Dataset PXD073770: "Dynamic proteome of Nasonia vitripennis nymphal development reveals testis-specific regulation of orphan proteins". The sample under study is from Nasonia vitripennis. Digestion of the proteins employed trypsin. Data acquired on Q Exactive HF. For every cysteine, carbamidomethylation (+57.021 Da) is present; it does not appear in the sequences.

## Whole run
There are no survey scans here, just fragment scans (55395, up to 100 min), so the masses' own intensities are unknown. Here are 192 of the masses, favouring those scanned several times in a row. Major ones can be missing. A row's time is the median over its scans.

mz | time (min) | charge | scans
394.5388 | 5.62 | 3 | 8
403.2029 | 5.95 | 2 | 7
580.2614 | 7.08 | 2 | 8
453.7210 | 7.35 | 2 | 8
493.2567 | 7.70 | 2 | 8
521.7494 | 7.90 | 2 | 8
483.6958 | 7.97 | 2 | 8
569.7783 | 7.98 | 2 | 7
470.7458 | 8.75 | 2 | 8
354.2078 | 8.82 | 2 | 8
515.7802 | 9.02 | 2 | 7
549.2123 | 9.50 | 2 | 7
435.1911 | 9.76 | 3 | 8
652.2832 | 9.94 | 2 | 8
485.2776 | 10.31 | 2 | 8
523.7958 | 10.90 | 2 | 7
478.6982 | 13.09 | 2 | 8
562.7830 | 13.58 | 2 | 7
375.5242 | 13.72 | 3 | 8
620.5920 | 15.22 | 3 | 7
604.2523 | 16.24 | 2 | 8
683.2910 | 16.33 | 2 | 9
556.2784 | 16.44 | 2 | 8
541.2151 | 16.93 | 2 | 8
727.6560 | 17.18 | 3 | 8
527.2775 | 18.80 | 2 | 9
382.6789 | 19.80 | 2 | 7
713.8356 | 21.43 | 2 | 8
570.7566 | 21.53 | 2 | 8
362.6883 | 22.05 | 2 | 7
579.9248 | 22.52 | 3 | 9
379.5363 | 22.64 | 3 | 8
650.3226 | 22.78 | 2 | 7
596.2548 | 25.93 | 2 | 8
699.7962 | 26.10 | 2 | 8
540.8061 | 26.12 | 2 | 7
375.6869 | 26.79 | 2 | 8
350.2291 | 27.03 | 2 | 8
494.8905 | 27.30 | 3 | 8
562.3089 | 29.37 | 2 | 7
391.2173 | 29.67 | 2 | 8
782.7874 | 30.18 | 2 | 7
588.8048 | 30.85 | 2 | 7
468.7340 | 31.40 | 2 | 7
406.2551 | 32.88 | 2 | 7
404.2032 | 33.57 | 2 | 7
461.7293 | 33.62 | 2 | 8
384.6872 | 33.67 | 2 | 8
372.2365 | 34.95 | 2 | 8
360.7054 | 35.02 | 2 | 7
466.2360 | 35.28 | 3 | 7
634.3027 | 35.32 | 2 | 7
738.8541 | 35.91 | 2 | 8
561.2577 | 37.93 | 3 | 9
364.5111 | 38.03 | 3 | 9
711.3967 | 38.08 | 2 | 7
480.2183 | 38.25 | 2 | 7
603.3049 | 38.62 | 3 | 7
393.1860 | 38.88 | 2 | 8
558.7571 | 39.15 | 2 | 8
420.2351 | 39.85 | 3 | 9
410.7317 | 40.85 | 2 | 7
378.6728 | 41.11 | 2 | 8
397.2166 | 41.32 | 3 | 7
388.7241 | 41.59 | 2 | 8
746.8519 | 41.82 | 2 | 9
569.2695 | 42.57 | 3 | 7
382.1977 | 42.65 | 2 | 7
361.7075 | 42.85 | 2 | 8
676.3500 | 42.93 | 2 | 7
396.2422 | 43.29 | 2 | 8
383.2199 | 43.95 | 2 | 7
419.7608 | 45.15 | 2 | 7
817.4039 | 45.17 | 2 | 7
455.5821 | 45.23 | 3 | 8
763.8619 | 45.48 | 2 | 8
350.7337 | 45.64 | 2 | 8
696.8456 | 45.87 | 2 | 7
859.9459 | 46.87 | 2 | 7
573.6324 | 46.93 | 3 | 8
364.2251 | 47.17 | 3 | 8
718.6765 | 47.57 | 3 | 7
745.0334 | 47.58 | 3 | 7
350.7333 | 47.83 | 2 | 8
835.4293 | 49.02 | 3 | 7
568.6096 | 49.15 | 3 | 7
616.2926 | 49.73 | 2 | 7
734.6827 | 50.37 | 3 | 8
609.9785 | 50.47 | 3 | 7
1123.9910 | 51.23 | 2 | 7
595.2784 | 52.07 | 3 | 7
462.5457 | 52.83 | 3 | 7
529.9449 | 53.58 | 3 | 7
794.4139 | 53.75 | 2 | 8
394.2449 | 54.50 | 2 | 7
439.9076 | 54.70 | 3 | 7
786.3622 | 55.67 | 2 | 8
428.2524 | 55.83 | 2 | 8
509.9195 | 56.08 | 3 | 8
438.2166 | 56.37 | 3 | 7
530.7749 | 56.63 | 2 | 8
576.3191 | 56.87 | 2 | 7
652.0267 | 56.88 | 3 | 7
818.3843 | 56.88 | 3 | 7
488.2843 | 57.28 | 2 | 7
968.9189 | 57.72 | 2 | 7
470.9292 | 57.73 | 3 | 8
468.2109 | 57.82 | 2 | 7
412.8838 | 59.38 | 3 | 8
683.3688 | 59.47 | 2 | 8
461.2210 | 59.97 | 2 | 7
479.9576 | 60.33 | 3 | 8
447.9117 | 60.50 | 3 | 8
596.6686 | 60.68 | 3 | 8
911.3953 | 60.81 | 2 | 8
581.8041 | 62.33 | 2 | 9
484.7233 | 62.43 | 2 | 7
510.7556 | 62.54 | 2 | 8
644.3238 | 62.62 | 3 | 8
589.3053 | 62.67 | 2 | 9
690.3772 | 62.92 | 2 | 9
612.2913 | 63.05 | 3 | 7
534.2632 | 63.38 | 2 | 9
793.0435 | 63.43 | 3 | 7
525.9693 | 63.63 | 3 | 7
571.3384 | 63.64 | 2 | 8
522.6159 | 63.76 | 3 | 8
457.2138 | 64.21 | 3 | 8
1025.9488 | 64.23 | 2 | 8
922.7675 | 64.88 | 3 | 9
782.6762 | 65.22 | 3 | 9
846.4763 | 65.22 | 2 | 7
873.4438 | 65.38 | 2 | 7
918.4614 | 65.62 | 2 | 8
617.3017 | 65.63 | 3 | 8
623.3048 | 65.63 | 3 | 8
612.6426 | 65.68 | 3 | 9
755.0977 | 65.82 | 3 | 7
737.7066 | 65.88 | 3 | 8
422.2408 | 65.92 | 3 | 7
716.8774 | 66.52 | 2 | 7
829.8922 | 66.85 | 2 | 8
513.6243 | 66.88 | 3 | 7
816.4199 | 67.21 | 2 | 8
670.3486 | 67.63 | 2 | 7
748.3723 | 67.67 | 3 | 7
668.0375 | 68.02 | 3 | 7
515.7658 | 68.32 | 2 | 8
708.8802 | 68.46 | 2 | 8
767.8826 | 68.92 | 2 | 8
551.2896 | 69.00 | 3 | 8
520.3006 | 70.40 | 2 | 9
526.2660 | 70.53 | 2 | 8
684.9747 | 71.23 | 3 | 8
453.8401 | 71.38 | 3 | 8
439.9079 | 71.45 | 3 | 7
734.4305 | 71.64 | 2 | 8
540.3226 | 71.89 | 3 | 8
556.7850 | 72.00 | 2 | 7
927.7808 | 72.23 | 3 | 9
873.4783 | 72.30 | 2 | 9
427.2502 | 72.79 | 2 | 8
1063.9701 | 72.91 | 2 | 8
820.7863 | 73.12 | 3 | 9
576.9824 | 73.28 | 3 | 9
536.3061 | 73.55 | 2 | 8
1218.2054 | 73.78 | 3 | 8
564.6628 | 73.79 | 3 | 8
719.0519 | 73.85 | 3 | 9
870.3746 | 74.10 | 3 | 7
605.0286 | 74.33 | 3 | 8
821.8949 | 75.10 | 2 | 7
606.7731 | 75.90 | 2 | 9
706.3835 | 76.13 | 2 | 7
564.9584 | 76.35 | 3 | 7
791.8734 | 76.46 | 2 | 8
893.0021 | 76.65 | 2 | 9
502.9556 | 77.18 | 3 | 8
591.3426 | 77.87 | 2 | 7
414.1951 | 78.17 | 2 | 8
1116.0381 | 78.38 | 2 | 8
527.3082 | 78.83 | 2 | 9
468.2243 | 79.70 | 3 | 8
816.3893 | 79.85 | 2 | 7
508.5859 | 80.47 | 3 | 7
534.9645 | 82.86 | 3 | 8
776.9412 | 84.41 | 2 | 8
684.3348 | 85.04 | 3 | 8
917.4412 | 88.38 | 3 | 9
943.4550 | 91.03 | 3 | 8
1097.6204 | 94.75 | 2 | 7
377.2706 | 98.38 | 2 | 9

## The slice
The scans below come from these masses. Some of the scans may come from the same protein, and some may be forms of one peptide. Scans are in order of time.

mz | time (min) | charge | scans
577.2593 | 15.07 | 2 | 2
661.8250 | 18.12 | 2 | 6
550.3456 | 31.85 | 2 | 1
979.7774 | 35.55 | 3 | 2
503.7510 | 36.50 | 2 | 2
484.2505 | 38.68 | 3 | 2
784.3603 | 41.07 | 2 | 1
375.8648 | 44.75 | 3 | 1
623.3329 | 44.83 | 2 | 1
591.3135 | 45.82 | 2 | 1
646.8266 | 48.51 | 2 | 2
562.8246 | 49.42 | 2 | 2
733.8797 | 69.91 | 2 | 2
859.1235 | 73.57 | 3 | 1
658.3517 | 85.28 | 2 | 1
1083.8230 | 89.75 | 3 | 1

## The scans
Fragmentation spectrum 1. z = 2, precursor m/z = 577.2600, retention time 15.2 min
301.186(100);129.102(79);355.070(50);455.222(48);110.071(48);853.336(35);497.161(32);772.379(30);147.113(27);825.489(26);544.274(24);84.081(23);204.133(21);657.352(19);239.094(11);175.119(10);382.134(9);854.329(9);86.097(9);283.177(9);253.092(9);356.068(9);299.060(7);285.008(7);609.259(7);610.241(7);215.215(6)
Ion assignments:
147.113,y1
204.133,y2
301.186,y3
544.274,y6
657.352,y7
772.379,y8
455.222,y9^2
382.134,b3
497.161,b4
610.241,b5
853.336,b8
129.102,y1-H2O
283.177,y3-H2O
253.092,int(HD)
84.081,imm K-NH3
86.097,imm L/I
110.071,imm H
Proposed peptide: DEHDLGGEPGK
Match confidence: confident
From: Cytochrome c oxidase subunit 7C, mitochondrial (A0A7M7TB82)

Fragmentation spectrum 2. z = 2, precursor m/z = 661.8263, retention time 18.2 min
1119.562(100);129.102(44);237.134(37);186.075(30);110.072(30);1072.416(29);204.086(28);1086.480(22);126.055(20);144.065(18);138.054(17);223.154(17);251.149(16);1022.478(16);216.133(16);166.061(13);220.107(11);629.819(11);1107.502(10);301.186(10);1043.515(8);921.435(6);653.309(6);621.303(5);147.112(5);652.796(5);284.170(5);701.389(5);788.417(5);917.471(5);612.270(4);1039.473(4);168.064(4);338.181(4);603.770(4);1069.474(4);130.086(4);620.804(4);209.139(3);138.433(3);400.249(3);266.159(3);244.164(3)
Ion assignments: -
Proposed peptide: no peptide assigned

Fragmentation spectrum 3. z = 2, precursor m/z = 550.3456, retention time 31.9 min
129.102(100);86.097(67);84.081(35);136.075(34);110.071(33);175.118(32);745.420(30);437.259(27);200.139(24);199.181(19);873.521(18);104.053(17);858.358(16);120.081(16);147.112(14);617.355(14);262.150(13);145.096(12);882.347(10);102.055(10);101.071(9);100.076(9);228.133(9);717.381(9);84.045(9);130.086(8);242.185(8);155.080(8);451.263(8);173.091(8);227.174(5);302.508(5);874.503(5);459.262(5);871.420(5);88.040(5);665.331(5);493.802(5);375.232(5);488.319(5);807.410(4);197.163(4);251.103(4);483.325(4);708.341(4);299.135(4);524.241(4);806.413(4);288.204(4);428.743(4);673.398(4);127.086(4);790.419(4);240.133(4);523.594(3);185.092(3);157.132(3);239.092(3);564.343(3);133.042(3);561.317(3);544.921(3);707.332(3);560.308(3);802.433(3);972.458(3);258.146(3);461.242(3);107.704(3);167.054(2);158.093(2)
Ion assignments:
175.118,y1
262.150,y2
375.232,y3
488.319,y4
617.355,y5
745.420,y6
873.521,y7
437.259,y7^2
493.802,y8^2
227.174,b2
483.325,b4
158.093,y1-NH3
428.743,y7-NH3^2
199.181,a2
84.045,imm E-H2O
84.081,imm K-NH3
86.097,imm L/I
101.071,imm Q
102.055,imm E
Proposed peptide: LLKQEILSR
Match confidence: confident
From: AAA+ ATPase domain-containing protein (A0A7M7G7F1)

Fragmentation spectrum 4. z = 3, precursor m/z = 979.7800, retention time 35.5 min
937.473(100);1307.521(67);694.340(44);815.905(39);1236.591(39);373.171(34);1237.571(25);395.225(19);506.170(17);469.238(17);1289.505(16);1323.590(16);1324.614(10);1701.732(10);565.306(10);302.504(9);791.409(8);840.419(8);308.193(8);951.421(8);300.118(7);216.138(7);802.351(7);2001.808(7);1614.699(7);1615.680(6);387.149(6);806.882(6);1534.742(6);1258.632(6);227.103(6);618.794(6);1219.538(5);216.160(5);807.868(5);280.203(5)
Ion assignments:
373.171,y3
840.419,y7
937.473,y8
469.238,y8^2
1236.591,y11
618.794,y11^2
815.905,y15^2
1324.614,y25^2
506.170,b5
1307.521,b13
1614.699,b16
807.868,b16^2
1701.732,b17
1219.538,y11-NH3
1289.505,b13-H2O
227.103,int(EP)
300.118,int(PSD)
308.193,int(PPI)
387.149,int(SPSD)
395.225,int(PPIS)
565.306,int(PPKNQ)
Proposed peptide: DSSDTKPDGSSTEPPISPSDPPKNQPEQ
Match confidence: fairly confident
From: AAA+ ATPase domain-containing protein (A0A7M7G7F1)

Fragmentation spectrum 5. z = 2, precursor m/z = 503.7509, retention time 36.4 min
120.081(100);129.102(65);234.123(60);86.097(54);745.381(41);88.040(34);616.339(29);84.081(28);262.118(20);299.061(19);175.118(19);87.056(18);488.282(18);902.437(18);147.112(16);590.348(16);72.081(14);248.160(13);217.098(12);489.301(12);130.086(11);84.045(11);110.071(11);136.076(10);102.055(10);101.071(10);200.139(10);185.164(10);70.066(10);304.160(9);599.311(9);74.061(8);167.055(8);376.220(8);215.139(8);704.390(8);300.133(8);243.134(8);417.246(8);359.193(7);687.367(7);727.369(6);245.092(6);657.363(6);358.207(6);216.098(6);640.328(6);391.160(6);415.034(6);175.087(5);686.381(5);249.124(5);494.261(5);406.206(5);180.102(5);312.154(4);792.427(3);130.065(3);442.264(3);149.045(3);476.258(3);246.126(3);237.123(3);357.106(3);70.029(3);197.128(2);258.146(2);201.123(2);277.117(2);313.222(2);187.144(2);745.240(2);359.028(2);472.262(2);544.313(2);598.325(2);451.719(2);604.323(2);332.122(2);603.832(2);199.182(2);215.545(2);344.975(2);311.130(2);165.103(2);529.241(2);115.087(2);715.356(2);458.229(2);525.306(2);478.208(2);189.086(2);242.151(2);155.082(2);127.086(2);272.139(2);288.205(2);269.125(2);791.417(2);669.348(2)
Ion assignments:
175.118,y1
304.160,y2
417.246,y3
488.282,y4
616.339,y5
745.381,y6
262.118,b2
391.160,b3
598.325,y5-H2O
599.311,y5-NH3
727.369,y6-H2O
245.092,b2-NH3
87.056,a1
234.123,a2
215.139,int(IE-CO)
243.134,int(IE)
249.124,int(FE-CO)
277.117,int(FE)
84.045,imm E-H2O
86.097,imm L/I
101.071,imm Q
102.055,imm E
120.081,imm F
Proposed peptide: NFEQAIER
Match confidence: confident
From: AAA+ ATPase domain-containing protein (A0A7M7G7F1)

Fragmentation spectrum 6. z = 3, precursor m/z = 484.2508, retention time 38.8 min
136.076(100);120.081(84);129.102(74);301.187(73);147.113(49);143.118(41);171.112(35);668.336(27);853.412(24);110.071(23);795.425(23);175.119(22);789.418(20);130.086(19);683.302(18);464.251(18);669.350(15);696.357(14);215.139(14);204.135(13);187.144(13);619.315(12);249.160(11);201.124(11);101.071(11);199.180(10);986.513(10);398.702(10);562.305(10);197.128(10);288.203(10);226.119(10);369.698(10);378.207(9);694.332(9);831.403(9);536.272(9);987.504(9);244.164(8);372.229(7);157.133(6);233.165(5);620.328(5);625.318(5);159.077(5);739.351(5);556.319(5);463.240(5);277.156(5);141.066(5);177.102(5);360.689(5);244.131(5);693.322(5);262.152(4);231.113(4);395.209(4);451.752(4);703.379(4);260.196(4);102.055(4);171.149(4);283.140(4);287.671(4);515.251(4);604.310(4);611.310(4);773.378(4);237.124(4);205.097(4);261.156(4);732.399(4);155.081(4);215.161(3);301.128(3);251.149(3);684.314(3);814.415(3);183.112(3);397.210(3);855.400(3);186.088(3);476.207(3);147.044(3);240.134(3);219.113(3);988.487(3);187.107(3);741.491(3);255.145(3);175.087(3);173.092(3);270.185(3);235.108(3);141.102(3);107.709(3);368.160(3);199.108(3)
Ion assignments:
147.113,y1
204.135,y2
301.187,y3
464.251,y4
611.310,y5
668.336,y6
831.403,y7
129.102,b2^2
372.229,b3
987.504,b8
130.086,y1-NH3
187.107,y2-NH3
251.149,b4-H2O^2
155.081,int(PG)
177.102,int(GF-CO)
205.097,int(GF)
244.131,int(KD)
368.160,int(YGF)
120.081,imm F
136.076,imm Y
Proposed peptide: KKDFTYGFYPGK
Match confidence: confident
From: AAA+ ATPase domain-containing protein (A0A7M7G7F1)
Probably co-isolated: AVVAIDSYK (2+), giving b2 171.112, y3 397.210, y5 625.318, y6 696.357, y7 795.425

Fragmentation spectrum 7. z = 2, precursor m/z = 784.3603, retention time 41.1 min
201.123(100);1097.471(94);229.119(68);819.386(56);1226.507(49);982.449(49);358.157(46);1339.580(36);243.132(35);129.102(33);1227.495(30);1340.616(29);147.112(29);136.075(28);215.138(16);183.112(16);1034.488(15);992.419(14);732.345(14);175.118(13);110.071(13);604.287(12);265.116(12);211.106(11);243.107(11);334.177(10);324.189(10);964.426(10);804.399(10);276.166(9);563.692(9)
Ion assignments:
147.112,y1
604.287,y5
732.345,y6
819.386,y7
982.449,y8
1097.471,y9
1226.507,y10
1339.580,y11
229.119,b2
964.426,b8
129.102,y1-H2O
211.106,b2-H2O
324.189,b3-H2O
201.123,a2
215.138,int(LE-CO)
243.132,int(LE)
358.157,int(LED)
136.075,imm Y
Proposed peptide: EVLEDYSQDNEVK
Match confidence: confident
From: Dynamin-like GTPase OPA1, mitochondrial (A0A7M7LSC7)

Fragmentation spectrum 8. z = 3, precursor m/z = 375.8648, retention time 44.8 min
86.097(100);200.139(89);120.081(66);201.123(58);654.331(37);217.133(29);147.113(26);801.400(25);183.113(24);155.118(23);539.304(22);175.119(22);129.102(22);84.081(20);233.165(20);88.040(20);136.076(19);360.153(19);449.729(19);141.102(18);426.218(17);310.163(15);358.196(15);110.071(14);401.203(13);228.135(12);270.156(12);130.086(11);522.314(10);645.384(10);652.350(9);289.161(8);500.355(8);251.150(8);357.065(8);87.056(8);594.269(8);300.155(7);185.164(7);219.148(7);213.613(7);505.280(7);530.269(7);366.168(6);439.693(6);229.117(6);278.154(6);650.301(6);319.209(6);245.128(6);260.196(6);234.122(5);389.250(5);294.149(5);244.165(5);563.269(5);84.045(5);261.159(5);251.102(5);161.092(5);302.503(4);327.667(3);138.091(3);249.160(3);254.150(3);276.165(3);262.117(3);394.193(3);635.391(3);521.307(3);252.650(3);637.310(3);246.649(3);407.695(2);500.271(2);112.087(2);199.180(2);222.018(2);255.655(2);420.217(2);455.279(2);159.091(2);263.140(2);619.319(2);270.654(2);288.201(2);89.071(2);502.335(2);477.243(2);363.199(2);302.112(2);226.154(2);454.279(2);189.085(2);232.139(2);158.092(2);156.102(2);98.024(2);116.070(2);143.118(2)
Ion assignments:
175.119,y1
289.161,y2
426.218,y3
213.613,y3^2
539.304,y4
270.156,y4^2
654.331,y5
327.667,y5^2
801.400,y6
401.203,y6^2
449.729,y7^2
300.155,y7^3
228.135,b2
158.092,y1-NH3
637.310,y5-NH3
87.056,a1
200.139,a2
201.123,int(DI-CO)
217.133,int(PF-CO)
229.117,int(DI)
245.128,int(PF)
251.150,int(IH)
360.153,int(PFD)
86.097,imm L/I
88.040,imm D
110.071,imm H
112.087,imm R-NH3
120.081,imm F
Proposed peptide: NLPFDIHNR
Match confidence: confident
From: Cytochrome c oxidase subunit 7C, mitochondrial (A0A7M7TB82)

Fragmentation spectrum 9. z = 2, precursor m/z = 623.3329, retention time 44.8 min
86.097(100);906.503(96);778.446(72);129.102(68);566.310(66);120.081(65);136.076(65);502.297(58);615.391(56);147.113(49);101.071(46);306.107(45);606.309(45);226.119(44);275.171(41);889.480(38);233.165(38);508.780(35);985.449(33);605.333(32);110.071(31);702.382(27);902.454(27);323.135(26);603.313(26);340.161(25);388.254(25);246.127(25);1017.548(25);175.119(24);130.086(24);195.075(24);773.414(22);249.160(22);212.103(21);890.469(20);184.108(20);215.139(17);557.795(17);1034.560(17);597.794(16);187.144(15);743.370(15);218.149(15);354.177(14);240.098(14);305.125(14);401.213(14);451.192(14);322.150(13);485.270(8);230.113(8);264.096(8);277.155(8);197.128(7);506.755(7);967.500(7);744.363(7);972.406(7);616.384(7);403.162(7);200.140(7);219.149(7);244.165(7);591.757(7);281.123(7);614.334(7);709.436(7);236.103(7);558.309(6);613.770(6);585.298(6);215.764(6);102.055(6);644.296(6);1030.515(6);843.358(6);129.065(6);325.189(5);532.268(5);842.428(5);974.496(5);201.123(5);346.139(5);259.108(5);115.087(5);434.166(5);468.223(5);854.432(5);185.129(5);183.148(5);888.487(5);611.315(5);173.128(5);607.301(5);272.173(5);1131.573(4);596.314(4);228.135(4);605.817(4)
Ion assignments:
147.113,y1
218.149,y2
275.171,y3
388.254,y4
502.297,y5
778.446,y7
906.503,y8
1034.560,y9
566.310,y10^2
212.103,b2
340.161,b3
468.223,b4
744.363,b6
129.102,y1-H2O
130.086,y1-NH3
200.140,y2-H2O
201.123,y2-NH3
485.270,y5-NH3
889.480,y8-NH3
557.795,y10-NH3^2
195.075,b2-NH3
322.150,b3-H2O
323.135,b3-NH3
451.192,b4-NH3
184.108,a2
129.065,int(GA)
226.119,int(PQ)
228.135,int(IN)
249.160,int(YI-CO)
277.155,int(YI)
354.177,int(PQQ)
86.097,imm L/I
101.071,imm Q
136.076,imm Y
Proposed peptide: NPQQYINLGAK
Match confidence: confident
From: AAA+ ATPase domain-containing protein (A0A7M7G7F1)
Probably co-isolated: LTQEAVADLER (2+), giving y1 175.119, b2 215.139, y4 532.268, y5 603.313, y7 773.414, y8 902.454, y9 1030.515

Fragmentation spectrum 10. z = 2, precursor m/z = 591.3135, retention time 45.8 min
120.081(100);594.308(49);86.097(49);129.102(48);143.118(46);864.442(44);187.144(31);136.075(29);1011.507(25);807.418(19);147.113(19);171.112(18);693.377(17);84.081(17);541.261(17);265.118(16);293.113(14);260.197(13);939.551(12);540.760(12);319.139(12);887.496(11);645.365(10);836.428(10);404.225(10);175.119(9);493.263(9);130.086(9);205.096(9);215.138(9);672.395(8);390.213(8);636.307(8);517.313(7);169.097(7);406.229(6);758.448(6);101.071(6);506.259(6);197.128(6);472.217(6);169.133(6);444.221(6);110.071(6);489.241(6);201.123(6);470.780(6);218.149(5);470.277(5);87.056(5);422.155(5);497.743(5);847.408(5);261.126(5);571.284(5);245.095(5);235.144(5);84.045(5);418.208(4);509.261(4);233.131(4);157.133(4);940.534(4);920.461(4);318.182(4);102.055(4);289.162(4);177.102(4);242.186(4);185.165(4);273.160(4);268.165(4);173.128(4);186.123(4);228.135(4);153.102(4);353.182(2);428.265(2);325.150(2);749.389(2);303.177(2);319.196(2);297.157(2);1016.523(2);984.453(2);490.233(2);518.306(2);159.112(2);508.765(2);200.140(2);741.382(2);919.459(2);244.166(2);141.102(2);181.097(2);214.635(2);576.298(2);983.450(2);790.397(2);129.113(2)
Ion assignments:
147.113,y1
218.149,y2
319.196,y3
406.229,y4
493.263,y5
594.308,y6
693.377,y7
807.418,y8
864.442,y9
1011.507,y10
506.259,y10^2
171.112,b2
318.182,b3
489.241,b5
129.102,y1-H2O
130.086,y1-NH3
200.140,y2-H2O
201.123,y2-NH3
576.298,y6-H2O
790.397,y8-NH3
847.408,y9-NH3
497.743,y10-NH3^2
153.102,b2-H2O
472.217,b5-NH3
571.284,b6-NH3
143.118,a2
177.102,int(FG-CO)
205.096,int(FG)
319.139,int(FGN)
418.208,int(FGNV)
84.081,imm K-NH3
86.097,imm L/I
87.056,imm N
120.081,imm F
Proposed peptide: GLFGNVTSSTAK
Match confidence: confident
From: AAA+ ATPase domain-containing protein (A0A7M7G7F1)
Probably co-isolated: YEELQITAGR (2+), giving y1 175.119, b2 293.113, y3 303.177, y4 404.225, b3 422.155, y6 645.365, y7 758.448, y8 887.496

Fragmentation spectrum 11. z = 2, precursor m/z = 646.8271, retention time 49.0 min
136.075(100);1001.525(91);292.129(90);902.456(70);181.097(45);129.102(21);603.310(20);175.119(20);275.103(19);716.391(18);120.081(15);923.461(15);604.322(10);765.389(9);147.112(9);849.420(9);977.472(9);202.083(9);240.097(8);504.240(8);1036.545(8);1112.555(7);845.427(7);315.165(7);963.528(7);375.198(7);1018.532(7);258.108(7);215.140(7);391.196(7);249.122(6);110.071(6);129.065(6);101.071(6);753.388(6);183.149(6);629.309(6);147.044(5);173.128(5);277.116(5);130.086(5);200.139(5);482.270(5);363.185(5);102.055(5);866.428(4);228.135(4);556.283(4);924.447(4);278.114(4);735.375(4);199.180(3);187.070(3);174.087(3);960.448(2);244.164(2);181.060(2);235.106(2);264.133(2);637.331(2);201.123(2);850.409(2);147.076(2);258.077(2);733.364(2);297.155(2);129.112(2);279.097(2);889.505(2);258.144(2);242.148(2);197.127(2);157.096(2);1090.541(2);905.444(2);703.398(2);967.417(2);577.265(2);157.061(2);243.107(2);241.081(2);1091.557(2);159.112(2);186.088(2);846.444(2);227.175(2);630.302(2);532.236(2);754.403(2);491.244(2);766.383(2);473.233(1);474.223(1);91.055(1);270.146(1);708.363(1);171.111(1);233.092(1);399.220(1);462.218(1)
Ion assignments:
175.119,y1
375.198,y3
504.240,y4
603.310,y5
716.391,y6
845.427,y7
902.456,y8
1001.525,y9
292.129,b2
391.196,b3
577.265,b5
1112.555,y10-NH3
275.103,b2-NH3
264.133,a2
129.102,int(VG-CO)
157.096,int(VG)
187.070,int(GE)
200.139,int(QV-CO)
228.135,int(QV)
399.220,int(VGEI)
101.071,imm Q
102.055,imm E
129.112,imm R
136.075,imm Y
Proposed peptide: YQVGEIVEAER
Match confidence: confident
From: Cytochrome b5 (100116300, A0A7M7G9E8)

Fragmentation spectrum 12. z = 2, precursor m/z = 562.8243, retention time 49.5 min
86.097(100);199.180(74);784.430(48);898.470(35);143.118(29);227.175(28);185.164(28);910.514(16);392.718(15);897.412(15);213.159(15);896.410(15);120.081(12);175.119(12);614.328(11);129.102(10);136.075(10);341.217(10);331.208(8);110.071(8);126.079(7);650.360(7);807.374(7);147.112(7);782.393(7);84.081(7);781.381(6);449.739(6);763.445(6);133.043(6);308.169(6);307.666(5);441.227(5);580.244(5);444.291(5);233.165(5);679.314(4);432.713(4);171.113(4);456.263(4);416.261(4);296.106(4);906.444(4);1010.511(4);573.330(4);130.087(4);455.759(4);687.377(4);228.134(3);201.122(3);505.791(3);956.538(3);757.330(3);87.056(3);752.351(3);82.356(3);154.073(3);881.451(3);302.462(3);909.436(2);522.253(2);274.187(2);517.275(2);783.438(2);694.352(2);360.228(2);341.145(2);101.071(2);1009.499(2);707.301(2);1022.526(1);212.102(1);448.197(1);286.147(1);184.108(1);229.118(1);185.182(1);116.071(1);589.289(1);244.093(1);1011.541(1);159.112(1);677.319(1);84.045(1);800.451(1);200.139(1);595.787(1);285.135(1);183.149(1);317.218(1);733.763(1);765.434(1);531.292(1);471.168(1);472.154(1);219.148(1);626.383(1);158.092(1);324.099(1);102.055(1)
Ion assignments:
175.119,y1
274.187,y2
331.208,y3
444.291,y4
573.330,y5
687.377,y6
784.430,y7
392.718,y7^2
898.470,y8
449.739,y8^2
227.175,b2
341.217,b3
158.092,y1-NH3
881.451,y8-NH3
441.227,y8-NH3^2
199.180,a2
143.118,int(IG-CO)
171.113,int(IG)
184.108,int(NP-CO)
200.139,int(IN-CO)
212.102,int(NP)
228.134,int(IN)
244.093,int(NE)
341.145,int(PNE)
84.045,imm E-H2O
86.097,imm L/I
87.056,imm N
102.055,imm E
Proposed peptide: LINPNEIGVR
Match confidence: confident
From: AAA+ ATPase domain-containing protein (A0A7M7G7F1)
Probably co-isolated: LLDSYDLQR (2+), giving y3 416.261, y5 694.352, y6 781.381, y7 896.410, y8 1009.499

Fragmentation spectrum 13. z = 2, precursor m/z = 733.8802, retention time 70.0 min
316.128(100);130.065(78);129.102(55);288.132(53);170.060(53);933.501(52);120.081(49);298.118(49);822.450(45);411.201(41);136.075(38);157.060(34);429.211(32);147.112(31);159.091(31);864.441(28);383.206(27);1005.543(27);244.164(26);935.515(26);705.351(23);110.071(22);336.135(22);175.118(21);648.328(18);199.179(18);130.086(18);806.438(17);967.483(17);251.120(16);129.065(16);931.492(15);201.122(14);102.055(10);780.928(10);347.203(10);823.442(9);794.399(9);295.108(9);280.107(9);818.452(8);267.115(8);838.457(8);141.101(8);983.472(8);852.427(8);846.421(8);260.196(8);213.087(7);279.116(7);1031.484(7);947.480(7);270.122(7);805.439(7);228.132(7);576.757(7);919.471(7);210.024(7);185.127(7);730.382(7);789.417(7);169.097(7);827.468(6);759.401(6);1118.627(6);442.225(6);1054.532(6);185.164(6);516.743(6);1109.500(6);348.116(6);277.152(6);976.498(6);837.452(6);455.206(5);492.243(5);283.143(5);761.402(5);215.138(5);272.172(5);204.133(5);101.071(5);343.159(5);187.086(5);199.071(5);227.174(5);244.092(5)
Ion assignments: -
Proposed peptide: none found

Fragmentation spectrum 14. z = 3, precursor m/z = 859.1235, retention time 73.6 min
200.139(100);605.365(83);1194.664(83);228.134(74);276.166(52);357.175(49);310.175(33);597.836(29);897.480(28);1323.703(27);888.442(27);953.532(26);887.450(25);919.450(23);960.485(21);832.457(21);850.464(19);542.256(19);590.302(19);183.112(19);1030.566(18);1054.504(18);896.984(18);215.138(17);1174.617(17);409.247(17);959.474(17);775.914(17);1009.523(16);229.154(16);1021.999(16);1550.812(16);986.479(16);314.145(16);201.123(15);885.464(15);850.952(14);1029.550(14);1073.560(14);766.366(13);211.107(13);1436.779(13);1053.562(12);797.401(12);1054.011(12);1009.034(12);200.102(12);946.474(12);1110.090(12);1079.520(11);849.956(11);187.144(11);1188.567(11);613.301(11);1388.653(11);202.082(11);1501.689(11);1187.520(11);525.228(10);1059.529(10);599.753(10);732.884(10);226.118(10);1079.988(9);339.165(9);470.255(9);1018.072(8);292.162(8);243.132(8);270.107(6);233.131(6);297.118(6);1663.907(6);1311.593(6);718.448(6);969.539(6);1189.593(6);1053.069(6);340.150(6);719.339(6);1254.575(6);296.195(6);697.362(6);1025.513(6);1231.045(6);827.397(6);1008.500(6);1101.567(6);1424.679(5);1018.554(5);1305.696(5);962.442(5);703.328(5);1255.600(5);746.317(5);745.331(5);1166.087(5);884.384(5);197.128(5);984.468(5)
Ion assignments:
310.175,y2
409.247,y3
605.365,y5
718.448,y6
969.539,y8
1194.664,y10
597.836,y10^2
1323.703,y11
1436.779,y12
1550.812,y13
775.914,y13^2
1663.907,y14
832.457,y14^2
896.984,y15^2
953.532,y16^2
1053.069,y18^2
1110.090,y19^2
1174.617,y20^2
228.134,b2
357.175,b3
542.256,b5
1025.513,b9
1305.696,y11-H2O
1009.034,y17-NH3^2
1101.567,y19-NH3^2
1166.087,y20-NH3^2
211.107,b2-NH3
339.165,b3-H2O
340.150,b3-NH3
525.228,b5-NH3
766.366,b7-NH3
1008.500,b9-NH3
200.139,a2
197.128,int(PV)
200.102,int(AQ)
215.138,int(LE-CO)
226.118,int(PQ)
243.132,int(LE)
296.195,int(PVV)
314.145,int(NAQ)
590.302,int(PQNHI)
897.480,y15^2+i
1053.562,y18^2+i
Proposed peptide: NLENAQLELNIEPQNHIPVVYK
Match confidence: confident
From: AAA+ ATPase domain-containing protein (A0A7M7G7F1)

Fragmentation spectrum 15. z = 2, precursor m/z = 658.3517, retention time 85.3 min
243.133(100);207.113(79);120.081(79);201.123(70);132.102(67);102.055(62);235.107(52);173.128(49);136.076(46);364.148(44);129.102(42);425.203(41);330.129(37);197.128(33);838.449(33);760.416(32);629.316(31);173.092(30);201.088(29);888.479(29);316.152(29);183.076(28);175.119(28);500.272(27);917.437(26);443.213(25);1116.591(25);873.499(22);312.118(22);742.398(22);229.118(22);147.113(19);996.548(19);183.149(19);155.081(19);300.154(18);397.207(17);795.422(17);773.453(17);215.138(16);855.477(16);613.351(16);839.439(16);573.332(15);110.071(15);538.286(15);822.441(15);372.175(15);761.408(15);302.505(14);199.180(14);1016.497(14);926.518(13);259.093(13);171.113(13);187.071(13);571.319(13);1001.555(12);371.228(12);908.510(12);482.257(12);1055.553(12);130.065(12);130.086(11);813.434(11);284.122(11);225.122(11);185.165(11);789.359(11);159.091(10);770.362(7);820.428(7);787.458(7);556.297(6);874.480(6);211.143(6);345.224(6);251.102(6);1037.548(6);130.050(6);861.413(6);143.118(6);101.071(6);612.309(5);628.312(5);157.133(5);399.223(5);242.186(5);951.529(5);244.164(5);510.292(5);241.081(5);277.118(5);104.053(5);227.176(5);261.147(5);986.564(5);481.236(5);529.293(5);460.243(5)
Ion assignments:
147.113,y1
243.133,b2
372.175,b3
926.518,b7
1055.553,b8
129.102,y1-H2O
130.086,y1-NH3
225.122,b2-H2O
908.510,b7-H2O
1037.548,b8-H2O
102.055,a1
215.138,a2
Proposed peptide: ELERLERENK
Match confidence: tentative
From: Dynamin-like GTPase OPA1, mitochondrial (A0A7M7LSC7), if the peptide is right

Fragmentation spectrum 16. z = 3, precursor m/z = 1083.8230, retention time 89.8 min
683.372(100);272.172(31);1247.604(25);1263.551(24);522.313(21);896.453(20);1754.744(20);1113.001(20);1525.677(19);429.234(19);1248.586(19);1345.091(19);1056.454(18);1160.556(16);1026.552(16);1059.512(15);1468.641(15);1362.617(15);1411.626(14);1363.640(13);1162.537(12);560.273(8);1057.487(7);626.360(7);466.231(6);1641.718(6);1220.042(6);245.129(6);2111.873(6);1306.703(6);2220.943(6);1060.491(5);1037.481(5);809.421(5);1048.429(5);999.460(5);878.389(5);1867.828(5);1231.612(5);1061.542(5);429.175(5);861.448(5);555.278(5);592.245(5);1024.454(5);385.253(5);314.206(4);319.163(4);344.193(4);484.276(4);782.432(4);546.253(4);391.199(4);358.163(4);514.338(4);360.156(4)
Ion assignments:
272.172,y2
385.253,y3
522.313,y4
809.421,y7
896.453,y8
1059.512,y9
1160.556,y10
1247.604,y11
1362.617,y12
1525.677,y13
1754.744,y15
1867.828,y16
2111.873,y18
1056.454,y18^2
1113.001,y19^2
1162.537,y20^2
1220.042,y21^2
1263.551,y22^2
1345.091,y23^2
314.206,b3
429.234,b4
560.273,b5
1024.454,b9
360.156,int(IDM)
Proposed peptide: SLIDMYSDVLDELNDYDSTYSTADHLPR at M+1
Match confidence: confident
From: Dynamin-like GTPase OPA1, mitochondrial (A0A7M7LSC7)

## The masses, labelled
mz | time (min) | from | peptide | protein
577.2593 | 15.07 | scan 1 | DEHDLGGEPGK | Cytochrome c oxidase subunit 7C, mitochondrial (A0A7M7TB82)
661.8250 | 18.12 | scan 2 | unlabelled | -
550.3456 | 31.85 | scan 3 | LLKQEILSR | AAA+ ATPase domain-containing protein (A0A7M7G7F1)
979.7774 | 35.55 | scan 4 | DSSDTKPDGSSTEPPISPSDPPKNQPEQ | AAA+ ATPase domain-containing protein (A0A7M7G7F1)
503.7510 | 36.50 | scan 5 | NFEQAIER | AAA+ ATPase domain-containing protein (A0A7M7G7F1)
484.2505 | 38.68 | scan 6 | KKDFTYGFYPGK | AAA+ ATPase domain-containing protein (A0A7M7G7F1)
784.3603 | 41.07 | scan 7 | EVLEDYSQDNEVK | Dynamin-like GTPase OPA1, mitochondrial (A0A7M7LSC7)
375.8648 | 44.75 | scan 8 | NLPFDIHNR | Cytochrome c oxidase subunit 7C, mitochondrial (A0A7M7TB82)
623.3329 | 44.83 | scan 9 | NPQQYINLGAK | AAA+ ATPase domain-containing protein (A0A7M7G7F1)
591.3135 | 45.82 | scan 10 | GLFGNVTSSTAK | AAA+ ATPase domain-containing protein (A0A7M7G7F1)
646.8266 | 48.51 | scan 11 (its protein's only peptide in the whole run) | YQVGEIVEAER | Cytochrome b5 (A0A7M7G9E8) (rests on one peptide)
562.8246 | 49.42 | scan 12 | LINPNEIGVR | AAA+ ATPase domain-containing protein (A0A7M7G7F1)
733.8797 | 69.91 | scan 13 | unlabelled | -
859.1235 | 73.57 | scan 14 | NLENAQLELNIEPQNHIPVVYK | AAA+ ATPase domain-containing protein (A0A7M7G7F1)
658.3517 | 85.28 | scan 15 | ELERLERENK (only a guess) | Dynamin-like GTPase OPA1, mitochondrial (A0A7M7LSC7), if the peptide is right
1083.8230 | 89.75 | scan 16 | SLIDMYSDVLDELNDYDSTYSTADHLPR at M+1 | Dynamin-like GTPase OPA1, mitochondrial (A0A7M7LSC7)

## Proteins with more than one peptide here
- Scans 1 and 8: 2 peptides of Cytochrome c oxidase subunit 7C, mitochondrial (A0A7M7TB82). These scans cover residues 25-44 of its 72 residues.
- Scans 3, 4, 5, 6, 9, 10, 12 and 14: 8 peptides of AAA+ ATPase domain-containing protein (A0A7M7G7F1). These scans cover residues 105-116, 209-230, 270-291, 314-324, 527-534, 713-721 and 767-794 of its 796 residues.
- Scans 7 and 16: 2 peptides of Dynamin-like GTPase OPA1, mitochondrial (A0A7M7LSC7). These scans cover residues 265-292 and 914-926 of its 962 residues. Scan 15 may belong here too.